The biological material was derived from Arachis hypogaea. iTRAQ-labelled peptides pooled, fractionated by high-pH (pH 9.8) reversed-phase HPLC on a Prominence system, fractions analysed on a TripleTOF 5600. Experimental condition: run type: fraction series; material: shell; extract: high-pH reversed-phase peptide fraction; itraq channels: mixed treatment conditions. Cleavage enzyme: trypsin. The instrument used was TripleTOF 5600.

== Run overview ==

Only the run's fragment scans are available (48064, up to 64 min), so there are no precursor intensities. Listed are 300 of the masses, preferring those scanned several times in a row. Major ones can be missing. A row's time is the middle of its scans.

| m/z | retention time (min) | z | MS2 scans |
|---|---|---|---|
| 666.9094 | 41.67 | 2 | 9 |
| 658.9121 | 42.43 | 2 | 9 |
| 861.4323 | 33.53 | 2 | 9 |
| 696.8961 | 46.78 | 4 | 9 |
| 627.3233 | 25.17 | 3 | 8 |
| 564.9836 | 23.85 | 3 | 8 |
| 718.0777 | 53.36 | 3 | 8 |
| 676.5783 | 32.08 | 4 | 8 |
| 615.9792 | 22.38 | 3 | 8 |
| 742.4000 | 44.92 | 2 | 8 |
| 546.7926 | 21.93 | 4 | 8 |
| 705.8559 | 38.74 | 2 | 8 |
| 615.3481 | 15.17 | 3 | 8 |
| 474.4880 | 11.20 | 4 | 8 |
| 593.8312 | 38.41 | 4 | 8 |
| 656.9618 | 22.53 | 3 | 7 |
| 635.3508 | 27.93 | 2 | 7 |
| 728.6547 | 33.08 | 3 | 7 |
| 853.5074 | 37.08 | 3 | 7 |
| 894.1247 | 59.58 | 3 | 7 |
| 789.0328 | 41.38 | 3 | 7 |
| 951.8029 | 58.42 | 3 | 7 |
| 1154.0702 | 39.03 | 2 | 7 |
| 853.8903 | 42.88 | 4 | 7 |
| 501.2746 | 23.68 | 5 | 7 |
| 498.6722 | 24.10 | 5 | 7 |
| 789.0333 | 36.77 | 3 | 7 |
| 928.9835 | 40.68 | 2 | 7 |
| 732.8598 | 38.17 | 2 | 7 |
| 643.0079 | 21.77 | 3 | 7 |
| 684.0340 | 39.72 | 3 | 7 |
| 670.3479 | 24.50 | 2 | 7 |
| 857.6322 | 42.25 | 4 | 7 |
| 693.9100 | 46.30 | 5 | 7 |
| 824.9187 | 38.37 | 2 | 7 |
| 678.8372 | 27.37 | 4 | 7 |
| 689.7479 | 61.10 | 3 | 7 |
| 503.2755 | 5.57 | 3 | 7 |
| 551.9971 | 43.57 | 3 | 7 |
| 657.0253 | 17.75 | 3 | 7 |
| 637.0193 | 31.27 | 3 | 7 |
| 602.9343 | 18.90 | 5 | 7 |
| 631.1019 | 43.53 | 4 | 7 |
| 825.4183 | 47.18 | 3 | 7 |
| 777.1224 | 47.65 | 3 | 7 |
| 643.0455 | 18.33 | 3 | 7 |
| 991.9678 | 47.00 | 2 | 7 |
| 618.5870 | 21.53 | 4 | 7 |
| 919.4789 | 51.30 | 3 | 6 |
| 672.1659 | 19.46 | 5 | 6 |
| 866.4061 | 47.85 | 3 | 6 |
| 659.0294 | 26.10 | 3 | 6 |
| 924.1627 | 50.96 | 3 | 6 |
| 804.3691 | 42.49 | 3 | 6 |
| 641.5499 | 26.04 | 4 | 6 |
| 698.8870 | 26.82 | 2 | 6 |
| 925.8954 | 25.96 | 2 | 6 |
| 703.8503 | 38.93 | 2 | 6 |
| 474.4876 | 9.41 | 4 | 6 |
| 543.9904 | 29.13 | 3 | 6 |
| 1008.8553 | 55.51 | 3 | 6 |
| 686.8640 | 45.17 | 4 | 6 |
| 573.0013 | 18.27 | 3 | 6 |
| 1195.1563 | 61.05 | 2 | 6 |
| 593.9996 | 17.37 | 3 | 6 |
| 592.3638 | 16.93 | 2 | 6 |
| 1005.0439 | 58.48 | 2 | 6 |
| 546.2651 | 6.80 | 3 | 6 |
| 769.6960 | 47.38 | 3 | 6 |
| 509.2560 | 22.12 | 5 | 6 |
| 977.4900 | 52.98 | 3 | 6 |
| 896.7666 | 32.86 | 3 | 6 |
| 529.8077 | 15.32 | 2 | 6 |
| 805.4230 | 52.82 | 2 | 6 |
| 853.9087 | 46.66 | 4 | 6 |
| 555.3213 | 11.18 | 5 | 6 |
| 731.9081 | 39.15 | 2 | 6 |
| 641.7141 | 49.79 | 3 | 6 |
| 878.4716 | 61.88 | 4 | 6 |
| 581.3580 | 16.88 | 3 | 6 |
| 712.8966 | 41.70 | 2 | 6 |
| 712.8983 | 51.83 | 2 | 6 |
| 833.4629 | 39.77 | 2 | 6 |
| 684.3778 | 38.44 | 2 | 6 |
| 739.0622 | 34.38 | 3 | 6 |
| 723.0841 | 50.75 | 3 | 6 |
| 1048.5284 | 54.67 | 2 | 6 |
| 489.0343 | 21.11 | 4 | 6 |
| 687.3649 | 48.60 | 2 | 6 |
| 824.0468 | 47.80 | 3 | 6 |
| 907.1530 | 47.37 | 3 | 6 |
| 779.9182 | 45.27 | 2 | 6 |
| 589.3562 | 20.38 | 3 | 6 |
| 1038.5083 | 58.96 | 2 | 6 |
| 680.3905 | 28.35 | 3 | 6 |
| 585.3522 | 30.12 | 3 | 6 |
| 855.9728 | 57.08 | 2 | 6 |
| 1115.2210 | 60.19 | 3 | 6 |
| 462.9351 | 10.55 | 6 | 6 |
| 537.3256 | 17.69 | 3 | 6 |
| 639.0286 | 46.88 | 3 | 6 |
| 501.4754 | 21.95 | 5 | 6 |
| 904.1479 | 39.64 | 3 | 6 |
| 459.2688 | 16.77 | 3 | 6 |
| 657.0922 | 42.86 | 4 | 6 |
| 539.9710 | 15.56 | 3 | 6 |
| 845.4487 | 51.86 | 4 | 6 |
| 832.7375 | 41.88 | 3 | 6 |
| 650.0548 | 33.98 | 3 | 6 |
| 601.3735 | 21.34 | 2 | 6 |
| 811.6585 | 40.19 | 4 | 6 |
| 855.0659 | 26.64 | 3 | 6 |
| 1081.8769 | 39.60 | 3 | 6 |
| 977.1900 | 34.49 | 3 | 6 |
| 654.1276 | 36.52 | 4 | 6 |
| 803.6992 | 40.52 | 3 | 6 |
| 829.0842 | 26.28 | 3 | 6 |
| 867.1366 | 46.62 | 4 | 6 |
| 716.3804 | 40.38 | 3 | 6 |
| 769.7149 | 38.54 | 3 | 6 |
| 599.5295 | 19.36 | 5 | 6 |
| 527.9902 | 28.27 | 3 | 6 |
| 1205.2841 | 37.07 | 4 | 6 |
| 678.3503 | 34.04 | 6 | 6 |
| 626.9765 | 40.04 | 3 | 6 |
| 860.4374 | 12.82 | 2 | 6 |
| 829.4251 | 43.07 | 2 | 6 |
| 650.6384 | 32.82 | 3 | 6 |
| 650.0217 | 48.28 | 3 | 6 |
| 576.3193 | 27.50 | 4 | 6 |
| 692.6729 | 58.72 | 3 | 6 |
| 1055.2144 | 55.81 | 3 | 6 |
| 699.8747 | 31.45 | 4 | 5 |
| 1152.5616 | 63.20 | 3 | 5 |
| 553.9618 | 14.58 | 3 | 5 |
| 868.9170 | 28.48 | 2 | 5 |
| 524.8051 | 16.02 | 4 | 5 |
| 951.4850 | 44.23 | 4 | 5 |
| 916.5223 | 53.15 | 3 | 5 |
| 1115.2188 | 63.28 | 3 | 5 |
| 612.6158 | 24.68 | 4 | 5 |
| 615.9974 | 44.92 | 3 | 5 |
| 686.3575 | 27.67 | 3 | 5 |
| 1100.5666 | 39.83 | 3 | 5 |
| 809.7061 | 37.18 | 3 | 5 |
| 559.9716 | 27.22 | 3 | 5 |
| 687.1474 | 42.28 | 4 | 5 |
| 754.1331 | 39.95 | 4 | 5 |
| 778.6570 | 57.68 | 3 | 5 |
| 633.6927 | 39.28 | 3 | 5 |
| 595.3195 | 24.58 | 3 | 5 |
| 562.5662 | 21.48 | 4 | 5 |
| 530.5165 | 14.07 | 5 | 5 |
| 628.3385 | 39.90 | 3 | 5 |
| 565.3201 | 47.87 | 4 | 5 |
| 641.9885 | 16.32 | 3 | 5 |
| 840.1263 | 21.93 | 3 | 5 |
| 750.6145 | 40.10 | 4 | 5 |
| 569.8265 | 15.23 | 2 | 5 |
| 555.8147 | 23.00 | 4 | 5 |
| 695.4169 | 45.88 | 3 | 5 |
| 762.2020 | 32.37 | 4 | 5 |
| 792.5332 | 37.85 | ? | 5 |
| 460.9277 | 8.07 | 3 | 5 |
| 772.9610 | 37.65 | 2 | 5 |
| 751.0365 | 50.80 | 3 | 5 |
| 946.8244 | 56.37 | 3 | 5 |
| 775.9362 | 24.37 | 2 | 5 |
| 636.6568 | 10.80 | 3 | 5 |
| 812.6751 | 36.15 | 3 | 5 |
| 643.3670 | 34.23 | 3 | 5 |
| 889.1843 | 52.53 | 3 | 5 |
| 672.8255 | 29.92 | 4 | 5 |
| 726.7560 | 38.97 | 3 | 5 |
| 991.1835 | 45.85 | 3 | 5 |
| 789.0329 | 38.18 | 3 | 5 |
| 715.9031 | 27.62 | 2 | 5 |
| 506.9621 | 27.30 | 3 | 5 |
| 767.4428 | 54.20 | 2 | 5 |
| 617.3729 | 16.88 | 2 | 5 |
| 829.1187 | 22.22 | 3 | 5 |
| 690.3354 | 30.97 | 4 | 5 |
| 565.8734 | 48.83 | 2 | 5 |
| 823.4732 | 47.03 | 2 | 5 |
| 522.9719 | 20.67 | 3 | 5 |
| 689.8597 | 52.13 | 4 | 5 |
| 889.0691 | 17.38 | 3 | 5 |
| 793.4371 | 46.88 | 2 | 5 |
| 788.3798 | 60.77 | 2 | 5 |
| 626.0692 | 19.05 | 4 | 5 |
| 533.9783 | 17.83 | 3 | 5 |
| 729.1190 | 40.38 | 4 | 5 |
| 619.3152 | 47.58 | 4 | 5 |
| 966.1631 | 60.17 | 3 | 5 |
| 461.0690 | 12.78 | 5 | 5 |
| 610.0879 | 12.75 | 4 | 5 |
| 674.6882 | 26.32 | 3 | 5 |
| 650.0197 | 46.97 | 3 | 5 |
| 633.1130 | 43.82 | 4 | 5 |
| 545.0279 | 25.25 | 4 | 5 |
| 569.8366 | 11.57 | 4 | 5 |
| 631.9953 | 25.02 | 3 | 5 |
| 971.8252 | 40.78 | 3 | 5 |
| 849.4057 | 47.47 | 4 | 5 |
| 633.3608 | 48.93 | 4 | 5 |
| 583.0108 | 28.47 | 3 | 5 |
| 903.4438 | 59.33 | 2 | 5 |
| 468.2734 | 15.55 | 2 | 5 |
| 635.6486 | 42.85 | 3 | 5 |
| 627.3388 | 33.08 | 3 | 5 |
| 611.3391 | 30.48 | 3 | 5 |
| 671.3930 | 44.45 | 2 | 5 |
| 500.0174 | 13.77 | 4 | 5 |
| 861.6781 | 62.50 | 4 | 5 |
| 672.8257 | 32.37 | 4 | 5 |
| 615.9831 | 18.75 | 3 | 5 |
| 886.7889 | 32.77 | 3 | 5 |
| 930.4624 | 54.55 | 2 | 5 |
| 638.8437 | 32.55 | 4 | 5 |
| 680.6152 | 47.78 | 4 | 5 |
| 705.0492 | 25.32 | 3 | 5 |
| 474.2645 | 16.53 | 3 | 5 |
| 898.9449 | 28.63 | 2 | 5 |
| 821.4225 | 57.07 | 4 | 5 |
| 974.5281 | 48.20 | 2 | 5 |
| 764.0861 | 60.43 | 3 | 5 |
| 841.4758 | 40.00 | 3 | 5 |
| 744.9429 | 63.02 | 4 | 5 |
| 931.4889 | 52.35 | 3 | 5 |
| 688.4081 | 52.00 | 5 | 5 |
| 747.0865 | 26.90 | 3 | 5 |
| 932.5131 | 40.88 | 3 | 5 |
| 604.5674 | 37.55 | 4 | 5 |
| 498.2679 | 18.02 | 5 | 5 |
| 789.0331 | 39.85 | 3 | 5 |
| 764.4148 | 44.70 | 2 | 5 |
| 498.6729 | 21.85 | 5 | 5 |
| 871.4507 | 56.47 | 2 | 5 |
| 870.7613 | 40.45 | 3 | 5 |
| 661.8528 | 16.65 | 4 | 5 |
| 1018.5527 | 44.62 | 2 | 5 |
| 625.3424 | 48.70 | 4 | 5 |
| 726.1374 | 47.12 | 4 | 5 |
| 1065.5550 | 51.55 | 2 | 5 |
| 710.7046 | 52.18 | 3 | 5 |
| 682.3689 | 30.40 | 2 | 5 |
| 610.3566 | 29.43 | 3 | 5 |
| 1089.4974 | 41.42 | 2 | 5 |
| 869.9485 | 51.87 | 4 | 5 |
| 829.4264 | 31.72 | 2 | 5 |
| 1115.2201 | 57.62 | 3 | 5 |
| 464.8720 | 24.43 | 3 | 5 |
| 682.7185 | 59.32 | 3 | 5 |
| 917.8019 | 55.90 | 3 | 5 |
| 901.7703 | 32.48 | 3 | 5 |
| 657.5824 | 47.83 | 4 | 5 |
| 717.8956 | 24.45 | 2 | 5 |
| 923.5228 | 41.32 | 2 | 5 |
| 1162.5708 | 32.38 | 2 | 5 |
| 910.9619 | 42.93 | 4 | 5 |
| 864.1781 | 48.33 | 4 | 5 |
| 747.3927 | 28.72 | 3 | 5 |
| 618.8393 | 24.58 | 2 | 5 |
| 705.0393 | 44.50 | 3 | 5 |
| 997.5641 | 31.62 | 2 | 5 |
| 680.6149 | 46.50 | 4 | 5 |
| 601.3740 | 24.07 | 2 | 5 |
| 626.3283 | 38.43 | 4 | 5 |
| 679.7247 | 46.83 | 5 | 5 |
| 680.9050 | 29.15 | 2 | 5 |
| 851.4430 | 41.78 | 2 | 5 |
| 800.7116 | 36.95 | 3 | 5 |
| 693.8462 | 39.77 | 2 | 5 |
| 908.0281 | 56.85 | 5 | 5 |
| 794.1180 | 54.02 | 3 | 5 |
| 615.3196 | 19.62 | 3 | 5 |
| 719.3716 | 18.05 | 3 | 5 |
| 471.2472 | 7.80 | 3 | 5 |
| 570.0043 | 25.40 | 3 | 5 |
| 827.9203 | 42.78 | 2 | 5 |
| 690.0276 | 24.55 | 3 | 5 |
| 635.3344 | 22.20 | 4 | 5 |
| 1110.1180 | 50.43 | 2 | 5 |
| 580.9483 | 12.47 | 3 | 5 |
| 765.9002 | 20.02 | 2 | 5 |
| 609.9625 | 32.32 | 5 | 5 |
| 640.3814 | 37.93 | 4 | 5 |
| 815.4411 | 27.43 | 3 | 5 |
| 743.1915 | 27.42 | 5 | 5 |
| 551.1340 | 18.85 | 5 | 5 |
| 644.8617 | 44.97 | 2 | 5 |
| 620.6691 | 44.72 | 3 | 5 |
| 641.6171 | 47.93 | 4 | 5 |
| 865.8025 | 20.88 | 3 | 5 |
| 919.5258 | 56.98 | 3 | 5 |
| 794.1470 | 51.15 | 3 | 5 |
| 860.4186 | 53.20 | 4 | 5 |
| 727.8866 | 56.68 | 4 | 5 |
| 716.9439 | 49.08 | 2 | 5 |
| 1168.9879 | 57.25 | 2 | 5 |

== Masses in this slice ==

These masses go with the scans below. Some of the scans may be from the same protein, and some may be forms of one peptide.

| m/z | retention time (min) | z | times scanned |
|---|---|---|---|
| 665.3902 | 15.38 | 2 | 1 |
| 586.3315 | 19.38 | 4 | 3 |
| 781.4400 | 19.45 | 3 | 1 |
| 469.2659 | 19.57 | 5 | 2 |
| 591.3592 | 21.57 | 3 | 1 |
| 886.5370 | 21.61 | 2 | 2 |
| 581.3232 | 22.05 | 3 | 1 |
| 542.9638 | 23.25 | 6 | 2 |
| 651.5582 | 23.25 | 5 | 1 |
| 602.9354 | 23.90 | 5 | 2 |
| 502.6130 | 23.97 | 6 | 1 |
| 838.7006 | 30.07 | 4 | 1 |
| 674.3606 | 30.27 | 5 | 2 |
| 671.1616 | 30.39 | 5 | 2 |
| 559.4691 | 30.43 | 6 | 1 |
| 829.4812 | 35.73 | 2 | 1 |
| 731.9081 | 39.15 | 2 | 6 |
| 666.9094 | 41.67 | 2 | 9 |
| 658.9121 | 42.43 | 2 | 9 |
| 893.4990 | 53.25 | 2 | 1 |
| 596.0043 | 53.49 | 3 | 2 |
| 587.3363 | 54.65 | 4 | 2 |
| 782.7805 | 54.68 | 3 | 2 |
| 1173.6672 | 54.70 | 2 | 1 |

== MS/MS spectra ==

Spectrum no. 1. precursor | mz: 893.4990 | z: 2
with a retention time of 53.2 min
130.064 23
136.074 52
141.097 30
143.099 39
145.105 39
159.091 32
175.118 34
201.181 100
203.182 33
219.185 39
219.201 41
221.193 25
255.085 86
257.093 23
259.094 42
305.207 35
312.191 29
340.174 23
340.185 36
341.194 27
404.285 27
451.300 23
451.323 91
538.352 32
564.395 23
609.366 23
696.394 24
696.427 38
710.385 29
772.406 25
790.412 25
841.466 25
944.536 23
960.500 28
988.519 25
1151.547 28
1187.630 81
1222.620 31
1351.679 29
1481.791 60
Peptide candidates: {"(+304.21)-YLEMFYALK(+304.21)": 0.90}
Peak assignments: 451.323 is y1; 1187.630 is y7-H2O; 136.074 is imm(Y); 1222.620 is b7; 988.519 is b5; 564.395 is y2

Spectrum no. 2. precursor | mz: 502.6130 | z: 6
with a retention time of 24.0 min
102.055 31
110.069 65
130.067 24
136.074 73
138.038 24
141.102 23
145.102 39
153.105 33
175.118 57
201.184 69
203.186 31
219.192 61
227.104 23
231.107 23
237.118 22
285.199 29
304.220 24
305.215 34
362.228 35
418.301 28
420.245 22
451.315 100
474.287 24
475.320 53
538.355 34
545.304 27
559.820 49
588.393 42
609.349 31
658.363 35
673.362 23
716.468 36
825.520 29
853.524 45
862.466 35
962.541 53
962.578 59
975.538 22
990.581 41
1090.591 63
Peptide candidates: {"(+304.21)-GILQHHQVIAEFEEIPEEK(+304.21)R": 0.99}
Peak assignments: 110.069 is imm(H); 962.578 is a6; 175.118 is y1; 962.541 is y5; 475.320 is b2; 559.820 is b7^2; 853.524 is b5; 588.393 is b3; 990.581 is b6; 716.468 is b4; 362.228 is b1; 658.363 is y8-H2O^2; 102.055 is imm(E); 609.349 is b8^2; 825.520 is a5

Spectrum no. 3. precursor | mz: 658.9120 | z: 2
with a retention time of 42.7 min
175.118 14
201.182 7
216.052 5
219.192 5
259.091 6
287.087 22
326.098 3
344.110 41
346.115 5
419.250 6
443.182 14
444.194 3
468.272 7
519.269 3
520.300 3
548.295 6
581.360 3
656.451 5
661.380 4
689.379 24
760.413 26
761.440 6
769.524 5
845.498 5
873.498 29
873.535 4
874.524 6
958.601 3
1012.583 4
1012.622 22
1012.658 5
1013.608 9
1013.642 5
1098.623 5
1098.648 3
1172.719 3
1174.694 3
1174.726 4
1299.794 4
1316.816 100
Peptide candidates: {"(+304.21)-NEILALLAR": 0.90}
Peak assignments: 1316.816 is prec; 175.118 is y1; 419.250 is b1; 548.295 is b2; 769.524 is y7; 845.498 is b5; 656.451 is y6; 661.380 is b3; 520.300 is a2

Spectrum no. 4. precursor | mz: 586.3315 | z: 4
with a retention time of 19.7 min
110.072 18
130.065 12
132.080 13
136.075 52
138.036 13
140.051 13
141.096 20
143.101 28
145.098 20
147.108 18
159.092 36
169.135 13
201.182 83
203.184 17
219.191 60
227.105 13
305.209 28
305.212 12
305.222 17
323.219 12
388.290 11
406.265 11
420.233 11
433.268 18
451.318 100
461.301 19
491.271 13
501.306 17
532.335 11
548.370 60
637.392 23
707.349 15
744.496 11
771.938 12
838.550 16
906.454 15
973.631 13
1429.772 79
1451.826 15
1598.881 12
Peptide candidates: {"(+304.21)-TK(+304.21)YPESDIYWK(+304.21)": 0.99}
Peak assignments: 451.318 is y1; 1429.772 is b7; 136.075 is imm(Y); 159.092 is imm(W); 637.392 is y2; 501.306 is b3^2; 838.550 is b2; 973.631 is a3; 771.938 is b8^2; 305.212 is cleaved tag; 406.265 is b1

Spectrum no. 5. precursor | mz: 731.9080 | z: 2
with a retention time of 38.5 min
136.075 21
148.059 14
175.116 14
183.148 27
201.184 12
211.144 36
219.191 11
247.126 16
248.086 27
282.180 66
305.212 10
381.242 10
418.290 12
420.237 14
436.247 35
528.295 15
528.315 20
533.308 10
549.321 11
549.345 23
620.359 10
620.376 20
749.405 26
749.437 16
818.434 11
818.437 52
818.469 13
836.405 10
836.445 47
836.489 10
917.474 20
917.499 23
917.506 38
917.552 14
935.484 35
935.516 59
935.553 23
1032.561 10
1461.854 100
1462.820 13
Peptide candidates: {"(+304.21)-MLAESVPLAVE": 0.99}
Peak assignments: 282.180 is int(PLA); 935.516 is b6; 818.437 is b5-H2O; 836.445 is b5; 917.506 is b6-H2O; 436.247 is b1; 749.405 is b4; 549.345 is b2; 620.376 is b3; 247.126 is y2; 528.295 is y5; 148.059 is y1; 1032.561 is b7; 305.212 is cleaved tag

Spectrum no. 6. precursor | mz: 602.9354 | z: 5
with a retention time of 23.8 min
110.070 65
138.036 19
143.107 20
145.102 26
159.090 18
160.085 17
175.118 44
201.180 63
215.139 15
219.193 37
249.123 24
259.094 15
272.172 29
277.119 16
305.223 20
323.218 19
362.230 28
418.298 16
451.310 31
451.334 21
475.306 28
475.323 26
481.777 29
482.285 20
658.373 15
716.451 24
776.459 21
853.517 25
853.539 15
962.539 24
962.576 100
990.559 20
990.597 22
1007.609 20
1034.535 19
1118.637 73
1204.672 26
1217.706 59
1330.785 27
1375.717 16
The same neutral mass as scan 2, in a different charge state and at about the same time. Recurring here: scan 2's b1, b2, b4, b5, b6, y1 and y5.
Peptide candidates: {"(+304.21)-GILQHHQVIAEFEEIPEEK(+304.21)R": 0.99}
Peak assignments: 962.576 is a6; 1118.637 is b7; 110.070 is imm(H); 1217.706 is b8; 175.118 is y1; 481.777 is y5^2; 362.230 is b1; 1330.785 is b9; 475.323 is b2; 1204.672 is y7; 853.517 is b5; 716.451 is b4; 962.539 is y5; 249.123 is int(EF-CO); 990.597 is b6; 277.119 is int(EF); 658.373 is y8-H2O^2; 259.094 is int(EE)

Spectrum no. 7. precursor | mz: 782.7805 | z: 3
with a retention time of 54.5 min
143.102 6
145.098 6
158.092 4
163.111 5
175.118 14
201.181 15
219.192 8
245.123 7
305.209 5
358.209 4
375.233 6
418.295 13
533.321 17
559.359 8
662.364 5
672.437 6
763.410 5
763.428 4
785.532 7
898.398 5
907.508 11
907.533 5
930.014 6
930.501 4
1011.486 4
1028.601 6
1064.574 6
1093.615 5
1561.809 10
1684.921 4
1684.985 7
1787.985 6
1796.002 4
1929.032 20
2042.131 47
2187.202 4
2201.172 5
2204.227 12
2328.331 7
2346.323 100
Peptide candidates: {"(+304.21)-LDETLTANRNEILALLSR": 0.99}
Peak assignments: 2346.323 is prec; 1929.032 is y17; 533.321 is b2; 175.118 is y1; 418.295 is b1; 907.508 is y16^2; 1561.809 is b11; 559.359 is y5; 785.532 is y7; 245.123 is y2-NH3; 1684.985 is y15; 672.437 is y6; 1787.985 is b13; 1028.601 is y9; 930.014 is b14^2; 375.233 is y3; 305.209 is cleaved tag; 763.410 is b4; 662.364 is b3; 358.209 is y3-NH3; 158.092 is y1-NH3; 1796.002 is y16-H2O

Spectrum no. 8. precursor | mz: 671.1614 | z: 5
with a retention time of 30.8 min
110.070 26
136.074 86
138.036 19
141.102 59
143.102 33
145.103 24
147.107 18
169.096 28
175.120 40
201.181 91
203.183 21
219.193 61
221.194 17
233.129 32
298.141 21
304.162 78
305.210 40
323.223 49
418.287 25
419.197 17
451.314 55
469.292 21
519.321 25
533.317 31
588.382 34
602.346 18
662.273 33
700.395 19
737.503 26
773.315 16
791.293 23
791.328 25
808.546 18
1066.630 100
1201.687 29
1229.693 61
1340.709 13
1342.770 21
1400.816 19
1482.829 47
Peptide candidates: {"(+304.21)-K(+304.21)AEEYLGTLPAETPYSEFEHK(+304.21)": 0.90}
Peak assignments: 1066.630 is b4; 136.074 is imm(Y); 1229.693 is b5; 451.314 is y1; 1482.829 is b8-H2O; 305.210 is cleaved tag; 588.382 is y2; 1201.687 is a5; 737.503 is b1; 110.070 is imm(H); 469.292 is b3^2; 1342.770 is b6; 700.395 is b7^2; 808.546 is b2

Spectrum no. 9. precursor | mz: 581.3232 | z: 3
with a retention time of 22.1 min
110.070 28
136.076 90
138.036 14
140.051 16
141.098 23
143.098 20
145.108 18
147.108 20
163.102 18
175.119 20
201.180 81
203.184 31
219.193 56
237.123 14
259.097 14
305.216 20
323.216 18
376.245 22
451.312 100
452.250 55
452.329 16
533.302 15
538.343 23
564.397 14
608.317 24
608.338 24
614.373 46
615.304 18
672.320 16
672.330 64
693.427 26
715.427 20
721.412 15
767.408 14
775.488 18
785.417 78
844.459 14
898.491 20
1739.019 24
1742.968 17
Peptide candidates: {"(+304.21)-M(+15.99)YGLIETYK(+304.21)": 0.99}
Peak assignments: 451.312 is y1; 136.076 is imm(Y); 785.417 is b4; 672.330 is b3; 452.250 is b1; 614.373 is y2; 715.427 is y3; 898.491 is b5; 615.304 is b2; 721.412 is b4-CH4SO; 844.459 is y4; 767.408 is b4-H2O

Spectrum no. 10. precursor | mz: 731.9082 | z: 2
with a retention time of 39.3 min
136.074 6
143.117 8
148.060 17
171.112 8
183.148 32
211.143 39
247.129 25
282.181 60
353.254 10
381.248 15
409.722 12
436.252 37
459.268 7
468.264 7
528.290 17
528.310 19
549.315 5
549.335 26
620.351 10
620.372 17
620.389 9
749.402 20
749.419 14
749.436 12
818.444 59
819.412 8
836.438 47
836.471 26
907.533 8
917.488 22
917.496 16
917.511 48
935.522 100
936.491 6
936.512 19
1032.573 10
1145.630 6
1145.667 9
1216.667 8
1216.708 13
Same precursor as scan 5. Recurring here: scan 5's b2, b3, b4, b5, b6, b7, y1 and y2.
Peptide candidates: {"(+304.21)-MLAESVPLAVE": 0.99}
Peak assignments: 935.522 is b6; 282.181 is int(PLA); 818.444 is b5-H2O; 917.511 is b6-H2O; 836.438 is b5; 211.143 is int(PL); 436.252 is b1; 183.148 is int(PL-CO); 549.335 is b2; 247.129 is y2; 528.310 is y5; 620.372 is b3; 148.060 is y1; 381.248 is int(VPLA); 749.419 is b4; 1216.708 is b9; 1032.573 is b7; 1145.667 is b8; 171.112 is int(AV); 143.117 is int(AV-CO)

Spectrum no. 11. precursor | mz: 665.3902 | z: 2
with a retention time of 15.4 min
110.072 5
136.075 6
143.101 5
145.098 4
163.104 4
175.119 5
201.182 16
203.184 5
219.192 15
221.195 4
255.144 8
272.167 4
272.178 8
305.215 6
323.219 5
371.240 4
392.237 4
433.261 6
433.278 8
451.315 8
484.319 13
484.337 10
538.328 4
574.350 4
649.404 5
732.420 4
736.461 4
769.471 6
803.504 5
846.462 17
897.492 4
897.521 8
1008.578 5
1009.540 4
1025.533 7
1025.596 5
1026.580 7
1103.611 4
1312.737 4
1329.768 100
Peptide candidates: {"(+304.21)-QQGLDIVPR": 0.99}
Peak assignments: 846.462 is b5; 484.319 is y4; 433.278 is b1; 255.144 is y2-NH3; 897.521 is y8; 305.215 is cleaved tag; 769.471 is y7; 175.119 is y1; 371.240 is y3; 272.167 is y2

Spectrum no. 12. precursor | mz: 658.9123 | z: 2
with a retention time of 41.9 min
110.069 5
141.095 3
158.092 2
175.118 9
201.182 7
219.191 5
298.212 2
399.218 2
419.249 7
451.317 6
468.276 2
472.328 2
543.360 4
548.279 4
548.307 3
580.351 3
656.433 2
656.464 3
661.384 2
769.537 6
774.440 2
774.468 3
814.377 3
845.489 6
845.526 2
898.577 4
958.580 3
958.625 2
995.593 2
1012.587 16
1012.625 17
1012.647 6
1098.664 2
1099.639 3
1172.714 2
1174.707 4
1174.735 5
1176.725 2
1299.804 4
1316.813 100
The same precursor as scan 3. Shared peaks include that scan's b1, b2, b3, b5, y1 and y7.
Peptide candidates: {"(+304.21)-NEILALLAR": 0.99}
Peak assignments: 1316.813 is prec; 175.118 is y1; 419.249 is b1; 769.537 is y7; 845.489 is b5; 543.360 is y5; 898.577 is y8; 958.580 is b6; 548.307 is b2; 774.468 is b4; 656.433 is y6; 661.384 is b3; 158.092 is y1-NH3; 298.212 is int(ILA); 472.328 is y4

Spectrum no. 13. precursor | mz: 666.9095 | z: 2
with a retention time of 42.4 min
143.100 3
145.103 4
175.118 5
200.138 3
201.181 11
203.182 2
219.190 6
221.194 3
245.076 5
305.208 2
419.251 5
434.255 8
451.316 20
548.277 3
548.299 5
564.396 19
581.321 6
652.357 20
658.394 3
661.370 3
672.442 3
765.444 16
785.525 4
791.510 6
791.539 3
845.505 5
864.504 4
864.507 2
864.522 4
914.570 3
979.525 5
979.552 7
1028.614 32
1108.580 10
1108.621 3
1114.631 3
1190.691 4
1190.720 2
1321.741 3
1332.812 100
Relative to scan 7, this peptide measures about 1013.52 Da lighter. Recurring here: scan 7's y1, y6 and y7. Shifted by that mass: that scan's b11 to 548.299 (b2 here).
Peptide candidates: {"(+304.21)-NEILALLSR": 0.90}
Peak assignments: 1332.812 is prec; 845.505 is b5; 419.251 is b1; 175.118 is y1; 548.299 is b2; 785.525 is y7; 661.370 is b3; 914.570 is y8; 658.394 is prec-NH3^2; 672.442 is y6

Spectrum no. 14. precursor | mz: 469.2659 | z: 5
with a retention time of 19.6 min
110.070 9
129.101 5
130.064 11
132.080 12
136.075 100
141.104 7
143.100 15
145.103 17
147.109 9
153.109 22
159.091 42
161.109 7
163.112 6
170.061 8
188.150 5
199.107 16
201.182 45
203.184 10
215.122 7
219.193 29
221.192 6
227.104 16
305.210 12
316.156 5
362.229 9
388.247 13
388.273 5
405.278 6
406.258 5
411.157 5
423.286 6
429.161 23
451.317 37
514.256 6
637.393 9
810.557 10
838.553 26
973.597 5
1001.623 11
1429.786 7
Same neutral mass as scan 4, in a different charge state and at about the same time. The peaks in common include that scan's b1, b2, b7, y1 and y2.
Peptide candidates: {"(+304.21)-TK(+304.21)YPESDIYWK(+304.21)": 0.99}
Peak assignments: 136.075 is imm(Y); 159.091 is imm(W); 451.317 is y1; 838.553 is b2; 429.161 is int(PESD); 199.107 is int(PE-CO); 227.104 is int(PE); 305.210 is cleaved tag; 1001.623 is b3; 810.557 is a2; 637.393 is y2; 1429.786 is b7; 406.258 is b1

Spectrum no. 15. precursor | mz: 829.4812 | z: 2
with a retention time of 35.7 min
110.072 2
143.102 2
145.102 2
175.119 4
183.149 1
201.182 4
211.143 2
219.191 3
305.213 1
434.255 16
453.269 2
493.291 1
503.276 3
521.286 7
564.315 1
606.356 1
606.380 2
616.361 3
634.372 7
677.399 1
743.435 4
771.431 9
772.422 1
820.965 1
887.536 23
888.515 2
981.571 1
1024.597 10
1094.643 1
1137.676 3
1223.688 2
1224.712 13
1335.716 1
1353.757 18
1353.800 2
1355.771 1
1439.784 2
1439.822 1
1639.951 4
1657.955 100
Peptide candidates: {"(+304.21)-ESLHPLLEFLR": 0.99}
Peak assignments: 1657.955 is prec; 887.536 is y7; 434.255 is b1; 1224.712 is y10; 1024.597 is y8; 771.431 is b4; 634.372 is b3; 521.286 is b2; 743.435 is a4; 175.119 is y1; 1137.676 is y9; 616.361 is b3-H2O; 503.276 is b2-H2O; 1223.688 is b8; 606.380 is a3; 110.072 is imm(H); 211.143 is int(PL); 453.269 is int(PLLE); 1094.643 is b7; 820.965 is prec-NH3^2; 564.315 is y4; 493.291 is a2; 677.399 is y5; 183.149 is int(PL-CO); 305.213 is cleaved tag; 981.571 is b6

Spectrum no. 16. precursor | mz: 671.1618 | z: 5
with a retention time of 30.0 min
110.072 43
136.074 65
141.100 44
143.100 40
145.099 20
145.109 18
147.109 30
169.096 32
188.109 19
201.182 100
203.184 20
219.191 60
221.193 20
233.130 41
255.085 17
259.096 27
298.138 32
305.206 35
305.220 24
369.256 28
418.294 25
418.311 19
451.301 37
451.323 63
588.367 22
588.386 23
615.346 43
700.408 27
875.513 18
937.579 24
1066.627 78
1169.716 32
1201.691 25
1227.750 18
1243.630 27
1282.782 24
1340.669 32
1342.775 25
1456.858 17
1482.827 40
The same precursor as scan 8. Shared peaks include scan 8's b4, b6, b7^2, y1 and y2.
Peptide candidates: {"(+304.21)-K(+304.21)AEEYLGTLPAETPYSEFEHK(+304.21)": 0.99}
Peak assignments: 1066.627 is b4; 136.074 is imm(Y); 451.323 is y1; 615.346 is b5^2; 110.072 is imm(H); 1482.827 is b8-H2O; 298.138 is int(PAE); 1340.669 is y8; 369.256 is b1^2; 700.408 is b7^2; 1243.630 is y7; 1342.775 is b6; 937.579 is b3; 588.386 is y2

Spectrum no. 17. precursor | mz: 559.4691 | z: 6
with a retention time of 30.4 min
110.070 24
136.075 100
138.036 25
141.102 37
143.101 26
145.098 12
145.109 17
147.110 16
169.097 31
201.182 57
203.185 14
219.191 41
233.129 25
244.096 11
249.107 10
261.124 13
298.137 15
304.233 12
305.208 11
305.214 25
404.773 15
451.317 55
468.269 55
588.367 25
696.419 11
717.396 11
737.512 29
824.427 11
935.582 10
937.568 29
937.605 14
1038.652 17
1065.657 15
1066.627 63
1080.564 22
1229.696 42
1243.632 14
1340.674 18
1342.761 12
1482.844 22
Same neutral mass as scan 8, at another charge and at about the same time. The peaks in common include that scan's b1, b4, b5, b6 and y1.
Peptide candidates: {"(+304.21)-K(+304.21)AEEYLGTLPAETPYSEFEHK(+304.21)": 0.99}
Peak assignments: 136.075 is imm(Y); 1066.627 is b4; 451.317 is y1; 1229.696 is b5; 141.102 is int(PA-CO); 169.097 is int(PA); 737.512 is b1; 305.214 is cleaved tag; 588.367 is y2; 233.129 is int(PY-CO); 110.070 is imm(H); 1482.844 is b8-H2O; 1080.564 is y6; 1340.674 is y8; 404.773 is b2^2; 298.137 is int(PAE); 937.605 is b3; 1243.632 is y7; 261.124 is int(PY); 1342.761 is b6

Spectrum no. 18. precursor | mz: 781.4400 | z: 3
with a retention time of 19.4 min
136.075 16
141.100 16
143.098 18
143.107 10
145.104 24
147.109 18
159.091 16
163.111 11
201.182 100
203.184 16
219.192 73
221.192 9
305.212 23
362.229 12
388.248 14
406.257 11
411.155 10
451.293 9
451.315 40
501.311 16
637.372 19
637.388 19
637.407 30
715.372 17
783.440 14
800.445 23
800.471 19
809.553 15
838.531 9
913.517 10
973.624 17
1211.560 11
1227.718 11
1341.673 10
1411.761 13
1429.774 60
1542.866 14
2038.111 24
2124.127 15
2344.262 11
The same neutral mass as scan 4, at another charge and at about the same time. Recurring here: scan 4's b1, b3^2, b7, y1 and y2.
Peptide candidates: {"(+304.21)-TK(+304.21)YPESDIYWK(+304.21)": 0.99}
Peak assignments: 1429.774 is b7; 451.315 is y1; 305.212 is cleaved tag; 637.388 is y2; 800.471 is y3; 973.624 is a3; 136.075 is imm(Y); 501.311 is b3^2; 159.091 is imm(W); 1542.866 is b8; 783.440 is y3-NH3; 1411.761 is b7-H2O; 1227.718 is b5; 406.257 is b1; 1341.673 is y8

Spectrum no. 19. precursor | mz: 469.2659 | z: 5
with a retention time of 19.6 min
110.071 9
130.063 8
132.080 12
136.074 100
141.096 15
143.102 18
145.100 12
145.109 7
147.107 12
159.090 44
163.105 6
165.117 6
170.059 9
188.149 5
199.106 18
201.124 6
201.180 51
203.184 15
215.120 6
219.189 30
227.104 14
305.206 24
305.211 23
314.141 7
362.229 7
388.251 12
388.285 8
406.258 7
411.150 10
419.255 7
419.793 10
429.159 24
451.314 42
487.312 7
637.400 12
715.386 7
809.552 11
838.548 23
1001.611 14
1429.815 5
The same precursor as scan 14 and at about the same time. Shared peaks include scan 14's b1, b2, b3, y1 and y2.
Peptide candidates: {"(+304.21)-TK(+304.21)YPESDIYWK(+304.21)": 0.99}
Peak assignments: 136.074 is imm(Y); 159.090 is imm(W); 451.314 is y1; 429.159 is int(PESD); 838.548 is b2; 305.211 is cleaved tag; 1001.611 is b3; 637.400 is y2; 406.258 is b1; 715.386 is b7^2

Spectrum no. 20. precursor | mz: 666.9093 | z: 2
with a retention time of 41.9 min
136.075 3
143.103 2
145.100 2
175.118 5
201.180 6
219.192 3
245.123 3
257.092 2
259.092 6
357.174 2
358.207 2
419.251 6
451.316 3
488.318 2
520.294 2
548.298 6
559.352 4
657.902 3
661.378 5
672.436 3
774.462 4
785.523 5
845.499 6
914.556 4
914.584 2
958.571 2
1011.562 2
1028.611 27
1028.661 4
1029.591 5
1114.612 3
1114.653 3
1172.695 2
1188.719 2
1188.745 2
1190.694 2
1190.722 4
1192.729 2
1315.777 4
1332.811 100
Same precursor as scan 13. The peaks in common include scan 13's b1, b2, b3, b5, y1, y6, y7 and y8.
Peptide candidates: {"(+304.21)-NEILALLSR": 0.99}
Peak assignments: 1332.811 is prec; 548.298 is b2; 845.499 is b5; 419.251 is b1; 175.118 is y1; 661.378 is b3; 785.523 is y7; 774.462 is b4; 914.556 is y8; 559.352 is y5; 672.436 is y6; 657.902 is prec-H2O^2; 245.123 is y2-NH3; 488.318 is y4; 958.571 is b6; 358.207 is y3-NH3; 520.294 is a2

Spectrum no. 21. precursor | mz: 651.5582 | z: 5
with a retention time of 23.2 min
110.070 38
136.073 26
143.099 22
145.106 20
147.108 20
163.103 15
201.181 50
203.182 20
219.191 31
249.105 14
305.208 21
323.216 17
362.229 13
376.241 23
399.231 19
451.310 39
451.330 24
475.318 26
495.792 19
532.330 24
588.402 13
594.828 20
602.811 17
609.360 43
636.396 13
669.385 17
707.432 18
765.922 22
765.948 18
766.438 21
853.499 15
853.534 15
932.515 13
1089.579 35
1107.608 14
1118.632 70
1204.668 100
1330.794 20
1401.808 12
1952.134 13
Peptide candidates: {"(+304.21)-GILQHHQVIAEFEEIPEENRQK(+304.21) with an M+1 precursor": 0.99}
Peak assignments: 1204.668 is y7; 1118.632 is b7; 609.360 is b8^2; 451.310 is y1; 110.070 is imm(H); 1089.579 is y6-H2O; 475.318 is b2; 1330.794 is b9; 495.792 is b6^2; 765.948 is b11^2; 853.534 is b5; 1107.608 is y6; 588.402 is b3; 362.229 is b1; 1401.808 is b10

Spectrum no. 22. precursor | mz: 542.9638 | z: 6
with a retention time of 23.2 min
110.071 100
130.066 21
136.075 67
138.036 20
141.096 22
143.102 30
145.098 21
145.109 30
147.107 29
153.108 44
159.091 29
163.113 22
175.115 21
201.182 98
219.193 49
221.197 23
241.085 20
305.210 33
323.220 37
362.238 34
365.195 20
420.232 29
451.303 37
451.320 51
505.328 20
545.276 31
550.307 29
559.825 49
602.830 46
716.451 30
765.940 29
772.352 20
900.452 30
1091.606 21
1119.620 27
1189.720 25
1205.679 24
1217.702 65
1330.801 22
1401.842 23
Peptide candidates: {"(+304.21)-GILQHHQVIAEFEEIPEENRQK(+304.21)": 0.90}
Peak assignments: 110.071 is imm(H); 1217.702 is b8; 451.320 is y1; 559.825 is b7^2; 602.830 is y7^2; 362.238 is b1; 716.451 is b4; 765.940 is b11^2; 1189.720 is a8; 1401.842 is b10; 1330.801 is b9; 365.195 is int(HQV)

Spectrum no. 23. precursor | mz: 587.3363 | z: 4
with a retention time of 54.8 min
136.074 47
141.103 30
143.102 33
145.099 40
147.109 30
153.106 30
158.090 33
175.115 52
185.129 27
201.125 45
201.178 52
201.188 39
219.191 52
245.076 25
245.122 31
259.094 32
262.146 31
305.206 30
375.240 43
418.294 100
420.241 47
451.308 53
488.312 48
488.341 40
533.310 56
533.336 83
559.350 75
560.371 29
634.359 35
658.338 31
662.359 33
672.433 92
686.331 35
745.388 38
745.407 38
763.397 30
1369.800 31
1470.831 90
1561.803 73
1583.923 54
The same neutral mass as scan 7, at another charge and at about the same time. The peaks in common include scan 7's b2, b3, b4, b11, y1, y3, y5 and y6.
Peptide candidates: {"(+304.21)-LDETLTANRNEILALLSR": 0.99}
Peak assignments: 418.294 is b1; 672.433 is y6; 1470.831 is y13; 559.350 is y5; 1561.803 is b11; 533.310 is b2; 1583.923 is y14; 175.115 is y1; 488.312 is y4; 375.240 is y3; 745.407 is b4-H2O; 634.359 is a3; 158.090 is y1-NH3; 662.359 is b3; 262.146 is y2; 245.122 is y2-NH3; 1369.800 is y12; 763.397 is b4; 185.129 is int(LA); 245.076 is int(DE)

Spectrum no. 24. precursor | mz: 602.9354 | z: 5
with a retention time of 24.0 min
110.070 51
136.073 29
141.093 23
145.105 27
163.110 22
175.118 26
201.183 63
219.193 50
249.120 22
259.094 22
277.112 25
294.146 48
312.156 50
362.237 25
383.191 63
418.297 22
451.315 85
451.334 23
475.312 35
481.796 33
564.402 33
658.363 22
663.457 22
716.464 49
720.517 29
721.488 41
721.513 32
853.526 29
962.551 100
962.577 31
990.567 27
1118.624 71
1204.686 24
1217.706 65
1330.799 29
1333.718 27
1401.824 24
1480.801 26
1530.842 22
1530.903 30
The same precursor as scan 6 and at about the same time. The peaks in common include that scan's b4, b5, b7, b8, b9, y1, y5 and y7.
Peptide candidates: {"(+304.21)-GILQHHQVIAEFEEIPEEK(+304.21)R": 0.99}
Peak assignments: 962.551 is y5; 1118.624 is b7; 1217.706 is b8; 110.070 is imm(H); 716.464 is b4; 475.312 is b2; 962.577 is a6; 853.526 is b5; 1330.799 is b9; 990.567 is b6; 1333.718 is y8; 175.118 is y1; 1480.801 is y9; 362.237 is b1; 1401.824 is b10; 1204.686 is y7; 1530.842 is b11; 658.363 is y8-H2O^2; 259.094 is int(EE)

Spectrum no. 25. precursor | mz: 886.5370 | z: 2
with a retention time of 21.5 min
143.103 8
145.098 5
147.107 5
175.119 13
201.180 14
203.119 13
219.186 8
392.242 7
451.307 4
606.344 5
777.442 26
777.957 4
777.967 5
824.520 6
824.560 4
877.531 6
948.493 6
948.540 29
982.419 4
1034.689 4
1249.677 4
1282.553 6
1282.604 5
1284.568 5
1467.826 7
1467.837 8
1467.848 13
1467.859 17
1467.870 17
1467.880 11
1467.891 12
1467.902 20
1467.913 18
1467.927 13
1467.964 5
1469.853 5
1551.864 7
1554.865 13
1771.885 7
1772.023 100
Peptide candidates: {"(+304.21)-SK(+304.21)PIIFTMAR": 0.90}
Peak assignments: 948.540 is y8; 175.119 is y1; 392.242 is b1; 877.531 is prec-H2O^2; 824.560 is b2; 1034.689 is b4

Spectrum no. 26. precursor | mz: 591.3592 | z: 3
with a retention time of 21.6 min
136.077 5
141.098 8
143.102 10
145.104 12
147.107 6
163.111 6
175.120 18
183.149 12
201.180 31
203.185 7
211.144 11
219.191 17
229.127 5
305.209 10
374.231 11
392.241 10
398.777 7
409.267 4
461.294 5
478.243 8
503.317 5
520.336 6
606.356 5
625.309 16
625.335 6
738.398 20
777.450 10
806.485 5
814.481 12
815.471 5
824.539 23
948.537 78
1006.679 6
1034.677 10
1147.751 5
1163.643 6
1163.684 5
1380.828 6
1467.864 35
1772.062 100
Same neutral mass as scan 25, in a different charge state and at about the same time. Shared peaks include scan 25's b1, b4, y1 and y8.
Peptide candidates: {"(+304.21)-SK(+304.21)PIIFTMAR": 0.99}
Peak assignments: 1772.062 is prec; 948.537 is y8; 824.539 is b2; 738.398 is y6; 175.120 is y1; 625.309 is y5; 1034.677 is b4; 305.209 is cleaved tag; 392.241 is b1; 478.243 is y4; 1006.679 is a4; 1380.828 is y9; 461.294 is b3^2; 229.127 is y2-NH3; 1147.751 is b5

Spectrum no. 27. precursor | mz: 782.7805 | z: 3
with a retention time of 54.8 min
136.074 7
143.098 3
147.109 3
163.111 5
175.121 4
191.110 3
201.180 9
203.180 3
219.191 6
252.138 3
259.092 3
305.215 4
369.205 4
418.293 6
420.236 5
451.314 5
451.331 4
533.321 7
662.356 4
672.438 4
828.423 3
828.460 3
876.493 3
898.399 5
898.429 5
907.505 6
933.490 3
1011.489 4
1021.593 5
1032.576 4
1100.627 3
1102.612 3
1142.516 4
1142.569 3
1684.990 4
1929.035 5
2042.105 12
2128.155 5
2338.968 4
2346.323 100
Same precursor as scan 7 and at about the same time. Shared peaks include that scan's b1, b2, b3, y1, y6, y16^2 and y17.
Peptide candidates: {"(+304.21)-LDETLTANRNEILALLSR": 0.90}
Peak assignments: 2346.323 is prec; 533.321 is b2; 418.293 is b1; 907.505 is y16^2; 1929.035 is y17; 175.121 is y1; 672.438 is y6; 662.356 is b3; 876.493 is b5

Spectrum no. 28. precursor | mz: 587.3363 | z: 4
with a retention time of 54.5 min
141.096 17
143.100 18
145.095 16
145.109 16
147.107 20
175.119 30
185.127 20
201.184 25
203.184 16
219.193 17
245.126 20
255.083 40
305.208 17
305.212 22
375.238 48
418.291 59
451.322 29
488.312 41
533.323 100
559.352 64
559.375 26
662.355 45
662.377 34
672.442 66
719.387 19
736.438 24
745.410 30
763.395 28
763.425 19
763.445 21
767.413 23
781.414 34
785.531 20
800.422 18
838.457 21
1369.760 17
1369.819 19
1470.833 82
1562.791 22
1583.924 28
Same precursor as scan 23 and at about the same time. Recurring here: that scan's b2, y1, y3, y4, y5, y6, y13 and y14.
Peptide candidates: {"(+304.21)-LDETLTANRNEILALLSR": 0.99}
Peak assignments: 533.323 is b2; 1470.833 is y13; 672.442 is y6; 559.352 is y5; 418.291 is b1; 375.238 is y3; 488.312 is y4; 781.414 is b11^2; 662.377 is b3; 175.119 is y1; 745.410 is b4-H2O; 1583.924 is y14; 305.212 is cleaved tag; 185.127 is int(LA); 245.126 is y2-NH3; 785.531 is y7; 763.425 is b4

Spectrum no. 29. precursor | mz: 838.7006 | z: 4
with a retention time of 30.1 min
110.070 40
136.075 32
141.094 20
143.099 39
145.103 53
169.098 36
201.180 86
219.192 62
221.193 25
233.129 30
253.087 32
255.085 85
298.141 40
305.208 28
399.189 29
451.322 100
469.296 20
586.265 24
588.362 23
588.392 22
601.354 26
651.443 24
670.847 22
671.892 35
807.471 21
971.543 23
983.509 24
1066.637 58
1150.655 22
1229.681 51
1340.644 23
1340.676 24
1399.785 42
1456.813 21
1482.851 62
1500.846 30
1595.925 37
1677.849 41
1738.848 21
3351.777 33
Same neutral mass as scan 16, at another charge and at about the same time. Recurring here: scan 16's b4, y1 and y8.
Peptide candidates: {"(+304.21)-K(+304.21)AEEYLGTLPAETPYSEFEHK(+304.21)": 0.90}
Peak assignments: 451.322 is y1; 1482.851 is b8-H2O; 1066.637 is b4; 1229.681 is b5; 1399.785 is b7; 110.070 is imm(H); 298.141 is int(PAE); 1595.925 is b9-H2O; 169.098 is int(PA); 671.892 is b6^2; 3351.777 is prec; 136.075 is imm(Y); 1500.846 is b8; 399.189 is int(PAET); 1340.676 is y8; 670.847 is y8^2; 1738.848 is y12; 807.471 is b9^2; 469.296 is b3^2

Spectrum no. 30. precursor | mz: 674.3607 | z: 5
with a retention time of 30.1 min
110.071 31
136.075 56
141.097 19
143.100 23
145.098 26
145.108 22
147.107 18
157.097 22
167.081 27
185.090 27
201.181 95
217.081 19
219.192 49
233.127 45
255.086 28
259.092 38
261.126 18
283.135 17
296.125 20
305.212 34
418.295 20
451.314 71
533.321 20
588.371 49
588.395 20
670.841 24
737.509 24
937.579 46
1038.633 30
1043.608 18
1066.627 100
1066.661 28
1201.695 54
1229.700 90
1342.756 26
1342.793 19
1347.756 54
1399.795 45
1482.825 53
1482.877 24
Peptide candidates: {"(+304.21)-K(+304.21)AEEYLGTLPSETPYSEFEHK(+304.21)": 0.90}
Peak assignments: 1066.627 is b4; 1229.700 is b5; 451.314 is y1; 136.075 is imm(Y); 1201.695 is a5; 1482.825 is b8-H2O; 588.371 is y2; 937.579 is b3; 1399.795 is b7; 259.092 is int(EE); 305.212 is cleaved tag; 110.071 is imm(H); 1038.633 is a4; 185.090 is int(PS); 167.081 is int(PS-H2O); 670.841 is y8^2; 737.509 is b1; 157.097 is int(PS-CO); 217.081 is int(SE); 1342.793 is b6

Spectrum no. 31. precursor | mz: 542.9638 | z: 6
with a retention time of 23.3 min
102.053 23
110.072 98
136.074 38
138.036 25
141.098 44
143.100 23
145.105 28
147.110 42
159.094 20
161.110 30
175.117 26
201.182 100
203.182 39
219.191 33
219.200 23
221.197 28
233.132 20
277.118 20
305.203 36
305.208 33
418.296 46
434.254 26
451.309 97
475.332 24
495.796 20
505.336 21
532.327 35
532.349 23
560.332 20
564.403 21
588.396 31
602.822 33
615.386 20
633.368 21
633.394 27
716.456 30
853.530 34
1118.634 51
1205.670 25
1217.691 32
Same precursor as scan 22 and at about the same time. Recurring here: that scan's b4, b8, y1 and y7^2.
Peptide candidates: {"(+304.21)-GILQHHQVIAEFEEIPEENRQK(+304.21)": 0.90}
Peak assignments: 110.072 is imm(H); 451.309 is y1; 1118.634 is b7; 853.530 is b5; 602.822 is y7^2; 305.208 is cleaved tag; 1217.691 is b8; 588.396 is b3; 716.456 is b4; 102.053 is imm(E); 495.796 is b6^2

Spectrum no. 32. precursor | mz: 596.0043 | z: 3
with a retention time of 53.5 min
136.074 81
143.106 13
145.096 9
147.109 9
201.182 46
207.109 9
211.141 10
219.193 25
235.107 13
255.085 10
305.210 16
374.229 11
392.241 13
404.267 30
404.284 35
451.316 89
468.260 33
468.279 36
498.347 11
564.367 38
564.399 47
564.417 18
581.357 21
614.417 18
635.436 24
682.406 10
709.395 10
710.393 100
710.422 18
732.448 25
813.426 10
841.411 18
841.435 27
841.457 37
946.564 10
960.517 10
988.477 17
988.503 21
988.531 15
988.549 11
The same neutral mass as scan 1, in a different charge state and at about the same time. The peaks in common include that scan's b5, y1 and y2.
Peptide candidates: {"(+304.21)-YLEMFYALK(+304.21)": 0.99}
Peak assignments: 710.393 is b3; 451.316 is y1; 136.074 is imm(Y); 564.399 is y2; 468.279 is b1; 841.435 is b4; 635.436 is y3; 988.503 is b5; 581.357 is b2; 305.210 is cleaved tag; 235.107 is int(YA); 682.406 is a3; 960.517 is a5

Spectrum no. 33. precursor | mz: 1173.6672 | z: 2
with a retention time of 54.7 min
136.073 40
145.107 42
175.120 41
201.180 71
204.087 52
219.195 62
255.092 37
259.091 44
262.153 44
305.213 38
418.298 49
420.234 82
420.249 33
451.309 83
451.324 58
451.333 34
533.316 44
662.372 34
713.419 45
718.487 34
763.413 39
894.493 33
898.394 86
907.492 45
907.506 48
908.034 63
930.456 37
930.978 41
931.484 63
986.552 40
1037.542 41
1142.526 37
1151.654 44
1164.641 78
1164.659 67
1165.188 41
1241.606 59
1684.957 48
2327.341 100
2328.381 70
Same neutral mass as scan 7, at another charge and at about the same time. The peaks in common include scan 7's b1, b2, b3, b4, y1, y15 and y16^2.
Peptide candidates: {"(+304.21)-LDETLTANRNEILALLSR": 0.90}
Peak assignments: 1164.659 is prec-H2O^2; 418.298 is b1; 907.506 is y16^2; 1684.957 is y15; 533.316 is b2; 262.153 is y2; 175.120 is y1; 986.552 is b15^2; 763.413 is b4; 305.213 is cleaved tag; 662.372 is b3; 894.493 is b13^2

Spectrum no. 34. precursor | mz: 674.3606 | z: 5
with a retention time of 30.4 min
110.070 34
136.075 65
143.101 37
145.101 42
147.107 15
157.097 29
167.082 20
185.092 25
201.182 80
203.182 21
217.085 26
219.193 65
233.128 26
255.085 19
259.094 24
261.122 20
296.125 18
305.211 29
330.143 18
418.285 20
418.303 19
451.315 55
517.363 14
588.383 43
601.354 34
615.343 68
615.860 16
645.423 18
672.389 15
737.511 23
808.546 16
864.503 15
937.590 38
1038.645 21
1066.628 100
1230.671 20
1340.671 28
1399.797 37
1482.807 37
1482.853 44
The same precursor as scan 30 and at about the same time. The peaks in common include scan 30's b1, b3, b4, b7 and y1.
Peptide candidates: {"(+304.21)-K(+304.21)AEEYLGTLPSETPYSEFEHK(+304.21)": 0.99}
Peak assignments: 1066.628 is b4; 615.343 is b5^2; 136.075 is imm(Y); 451.315 is y1; 937.590 is b3; 1399.797 is b7; 110.070 is imm(H); 157.097 is int(PS-CO); 305.211 is cleaved tag; 1340.671 is y8; 233.128 is int(PY-CO); 185.092 is int(PS); 737.511 is b1; 167.082 is int(PS-H2O); 261.122 is int(PY); 808.546 is b2

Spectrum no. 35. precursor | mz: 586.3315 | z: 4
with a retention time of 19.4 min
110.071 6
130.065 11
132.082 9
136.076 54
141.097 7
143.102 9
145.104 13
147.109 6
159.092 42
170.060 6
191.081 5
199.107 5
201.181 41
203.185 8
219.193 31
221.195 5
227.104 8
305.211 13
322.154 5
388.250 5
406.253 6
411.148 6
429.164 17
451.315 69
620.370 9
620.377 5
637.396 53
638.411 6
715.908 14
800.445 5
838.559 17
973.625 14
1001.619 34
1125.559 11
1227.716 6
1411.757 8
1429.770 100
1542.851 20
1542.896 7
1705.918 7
The same precursor as scan 4 and at about the same time. Shared peaks include that scan's b2, b7, y1 and y2.
Peptide candidates: {"(+304.21)-TK(+304.21)YPESDIYWK(+304.21)": 0.99}
Peak assignments: 1429.770 is b7; 451.315 is y1; 136.076 is imm(Y); 637.396 is y2; 159.092 is imm(W); 1001.619 is b3; 1542.851 is b8; 838.559 is b2; 973.625 is a3; 305.211 is cleaved tag; 620.370 is y2-NH3; 227.104 is int(PE); 1411.757 is b7-H2O; 1705.918 is b9; 1227.716 is b5; 406.253 is b1; 800.445 is y3; 199.107 is int(PE-CO)

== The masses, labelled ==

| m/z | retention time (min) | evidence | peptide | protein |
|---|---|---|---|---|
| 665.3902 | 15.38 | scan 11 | (+304.21)-QQGLDIVPR | Sucrose synthase (A0A445EPP4) |
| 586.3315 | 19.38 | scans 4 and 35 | (+304.21)-TK(+304.21)YPESDIYWK(+304.21) | Sucrose synthase (A0A445EPP4) |
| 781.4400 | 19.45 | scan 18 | (+304.21)-TK(+304.21)YPESDIYWK(+304.21) | Sucrose synthase (A0A445EPP4) |
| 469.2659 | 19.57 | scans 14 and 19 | (+304.21)-TK(+304.21)YPESDIYWK(+304.21) | Sucrose synthase (A0A445EPP4) |
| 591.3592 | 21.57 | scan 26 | (+304.21)-SK(+304.21)PIIFTMAR | Sucrose synthase (A0A445EPP4) |
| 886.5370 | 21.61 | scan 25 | (+304.21)-SK(+304.21)PIIFTMAR | Sucrose synthase (A0A445EPP4) |
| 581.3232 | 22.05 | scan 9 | (+304.21)-M(+15.99)YGLIETYK(+304.21) | Sucrose synthase (A0A445EPP4) |
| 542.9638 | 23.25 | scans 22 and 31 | (+304.21)-GILQHHQVIAEFEEIPEENRQK(+304.21) | Sucrose synthase (A0A445EPP4) |
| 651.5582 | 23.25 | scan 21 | (+304.21)-GILQHHQVIAEFEEIPEENRQK(+304.21) with an M+1 precursor | Sucrose synthase (A0A445EPP4) |
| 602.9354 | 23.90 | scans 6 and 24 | (+304.21)-GILQHHQVIAEFEEIPEEK(+304.21)R | a variant or close relative of Sucrose synthase (A0A445EPP4) |
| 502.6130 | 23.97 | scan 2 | (+304.21)-GILQHHQVIAEFEEIPEEK(+304.21)R | a variant or close relative of Sucrose synthase (A0A445EPP4) |
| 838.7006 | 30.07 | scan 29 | (+304.21)-K(+304.21)AEEYLGTLPAETPYSEFEHK(+304.21) | Sucrose synthase (A0A445EPP4) |
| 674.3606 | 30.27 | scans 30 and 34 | (+304.21)-K(+304.21)AEEYLGTLPSETPYSEFEHK(+304.21) | a variant or close relative of Sucrose synthase (A0A445EPP4) |
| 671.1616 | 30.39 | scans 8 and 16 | (+304.21)-K(+304.21)AEEYLGTLPAETPYSEFEHK(+304.21) | Sucrose synthase (A0A445EPP4) |
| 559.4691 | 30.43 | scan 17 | (+304.21)-K(+304.21)AEEYLGTLPAETPYSEFEHK(+304.21) | Sucrose synthase (A0A445EPP4) |
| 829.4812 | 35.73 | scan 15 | (+304.21)-ESLHPLLEFLR | Sucrose synthase (A0A445EPP4) |
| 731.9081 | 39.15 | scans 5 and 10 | (+304.21)-MLAESVPLAVE | a variant or close relative of Sucrose synthase (A0A445EPP4) |
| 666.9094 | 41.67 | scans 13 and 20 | (+304.21)-NEILALLSR | Sucrose synthase (A0A445EPP4) |
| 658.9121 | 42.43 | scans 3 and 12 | (+304.21)-NEILALLAR | a variant or close relative of Sucrose synthase (A0A445EPP4) |
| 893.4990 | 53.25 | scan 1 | (+304.21)-YLEMFYALK(+304.21) | Sucrose synthase (A0A445EPP4) |
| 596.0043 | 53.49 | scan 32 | (+304.21)-YLEMFYALK(+304.21) | Sucrose synthase (A0A445EPP4) |
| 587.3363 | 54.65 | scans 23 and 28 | (+304.21)-LDETLTANRNEILALLSR | Sucrose synthase (A0A445EPP4) |
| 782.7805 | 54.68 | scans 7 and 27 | (+304.21)-LDETLTANRNEILALLSR | Sucrose synthase (A0A445EPP4) |
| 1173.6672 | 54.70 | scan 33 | (+304.21)-LDETLTANRNEILALLSR | Sucrose synthase (A0A445EPP4) |

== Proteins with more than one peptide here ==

- Scans 1, 2, 3, 4, 5, 6, 7, 8, 9, 10, 11, 12, 13, 14, 15, 16, 17, 18, 19, 20, 21, 22, 23, 24, 25, 26, 27, 28, 29, 30, 31, 32, 33, 34 and 35: 14 peptides of Sucrose synthase (Ahy_A01g001757, A0A445EPP4) or of its close relatives.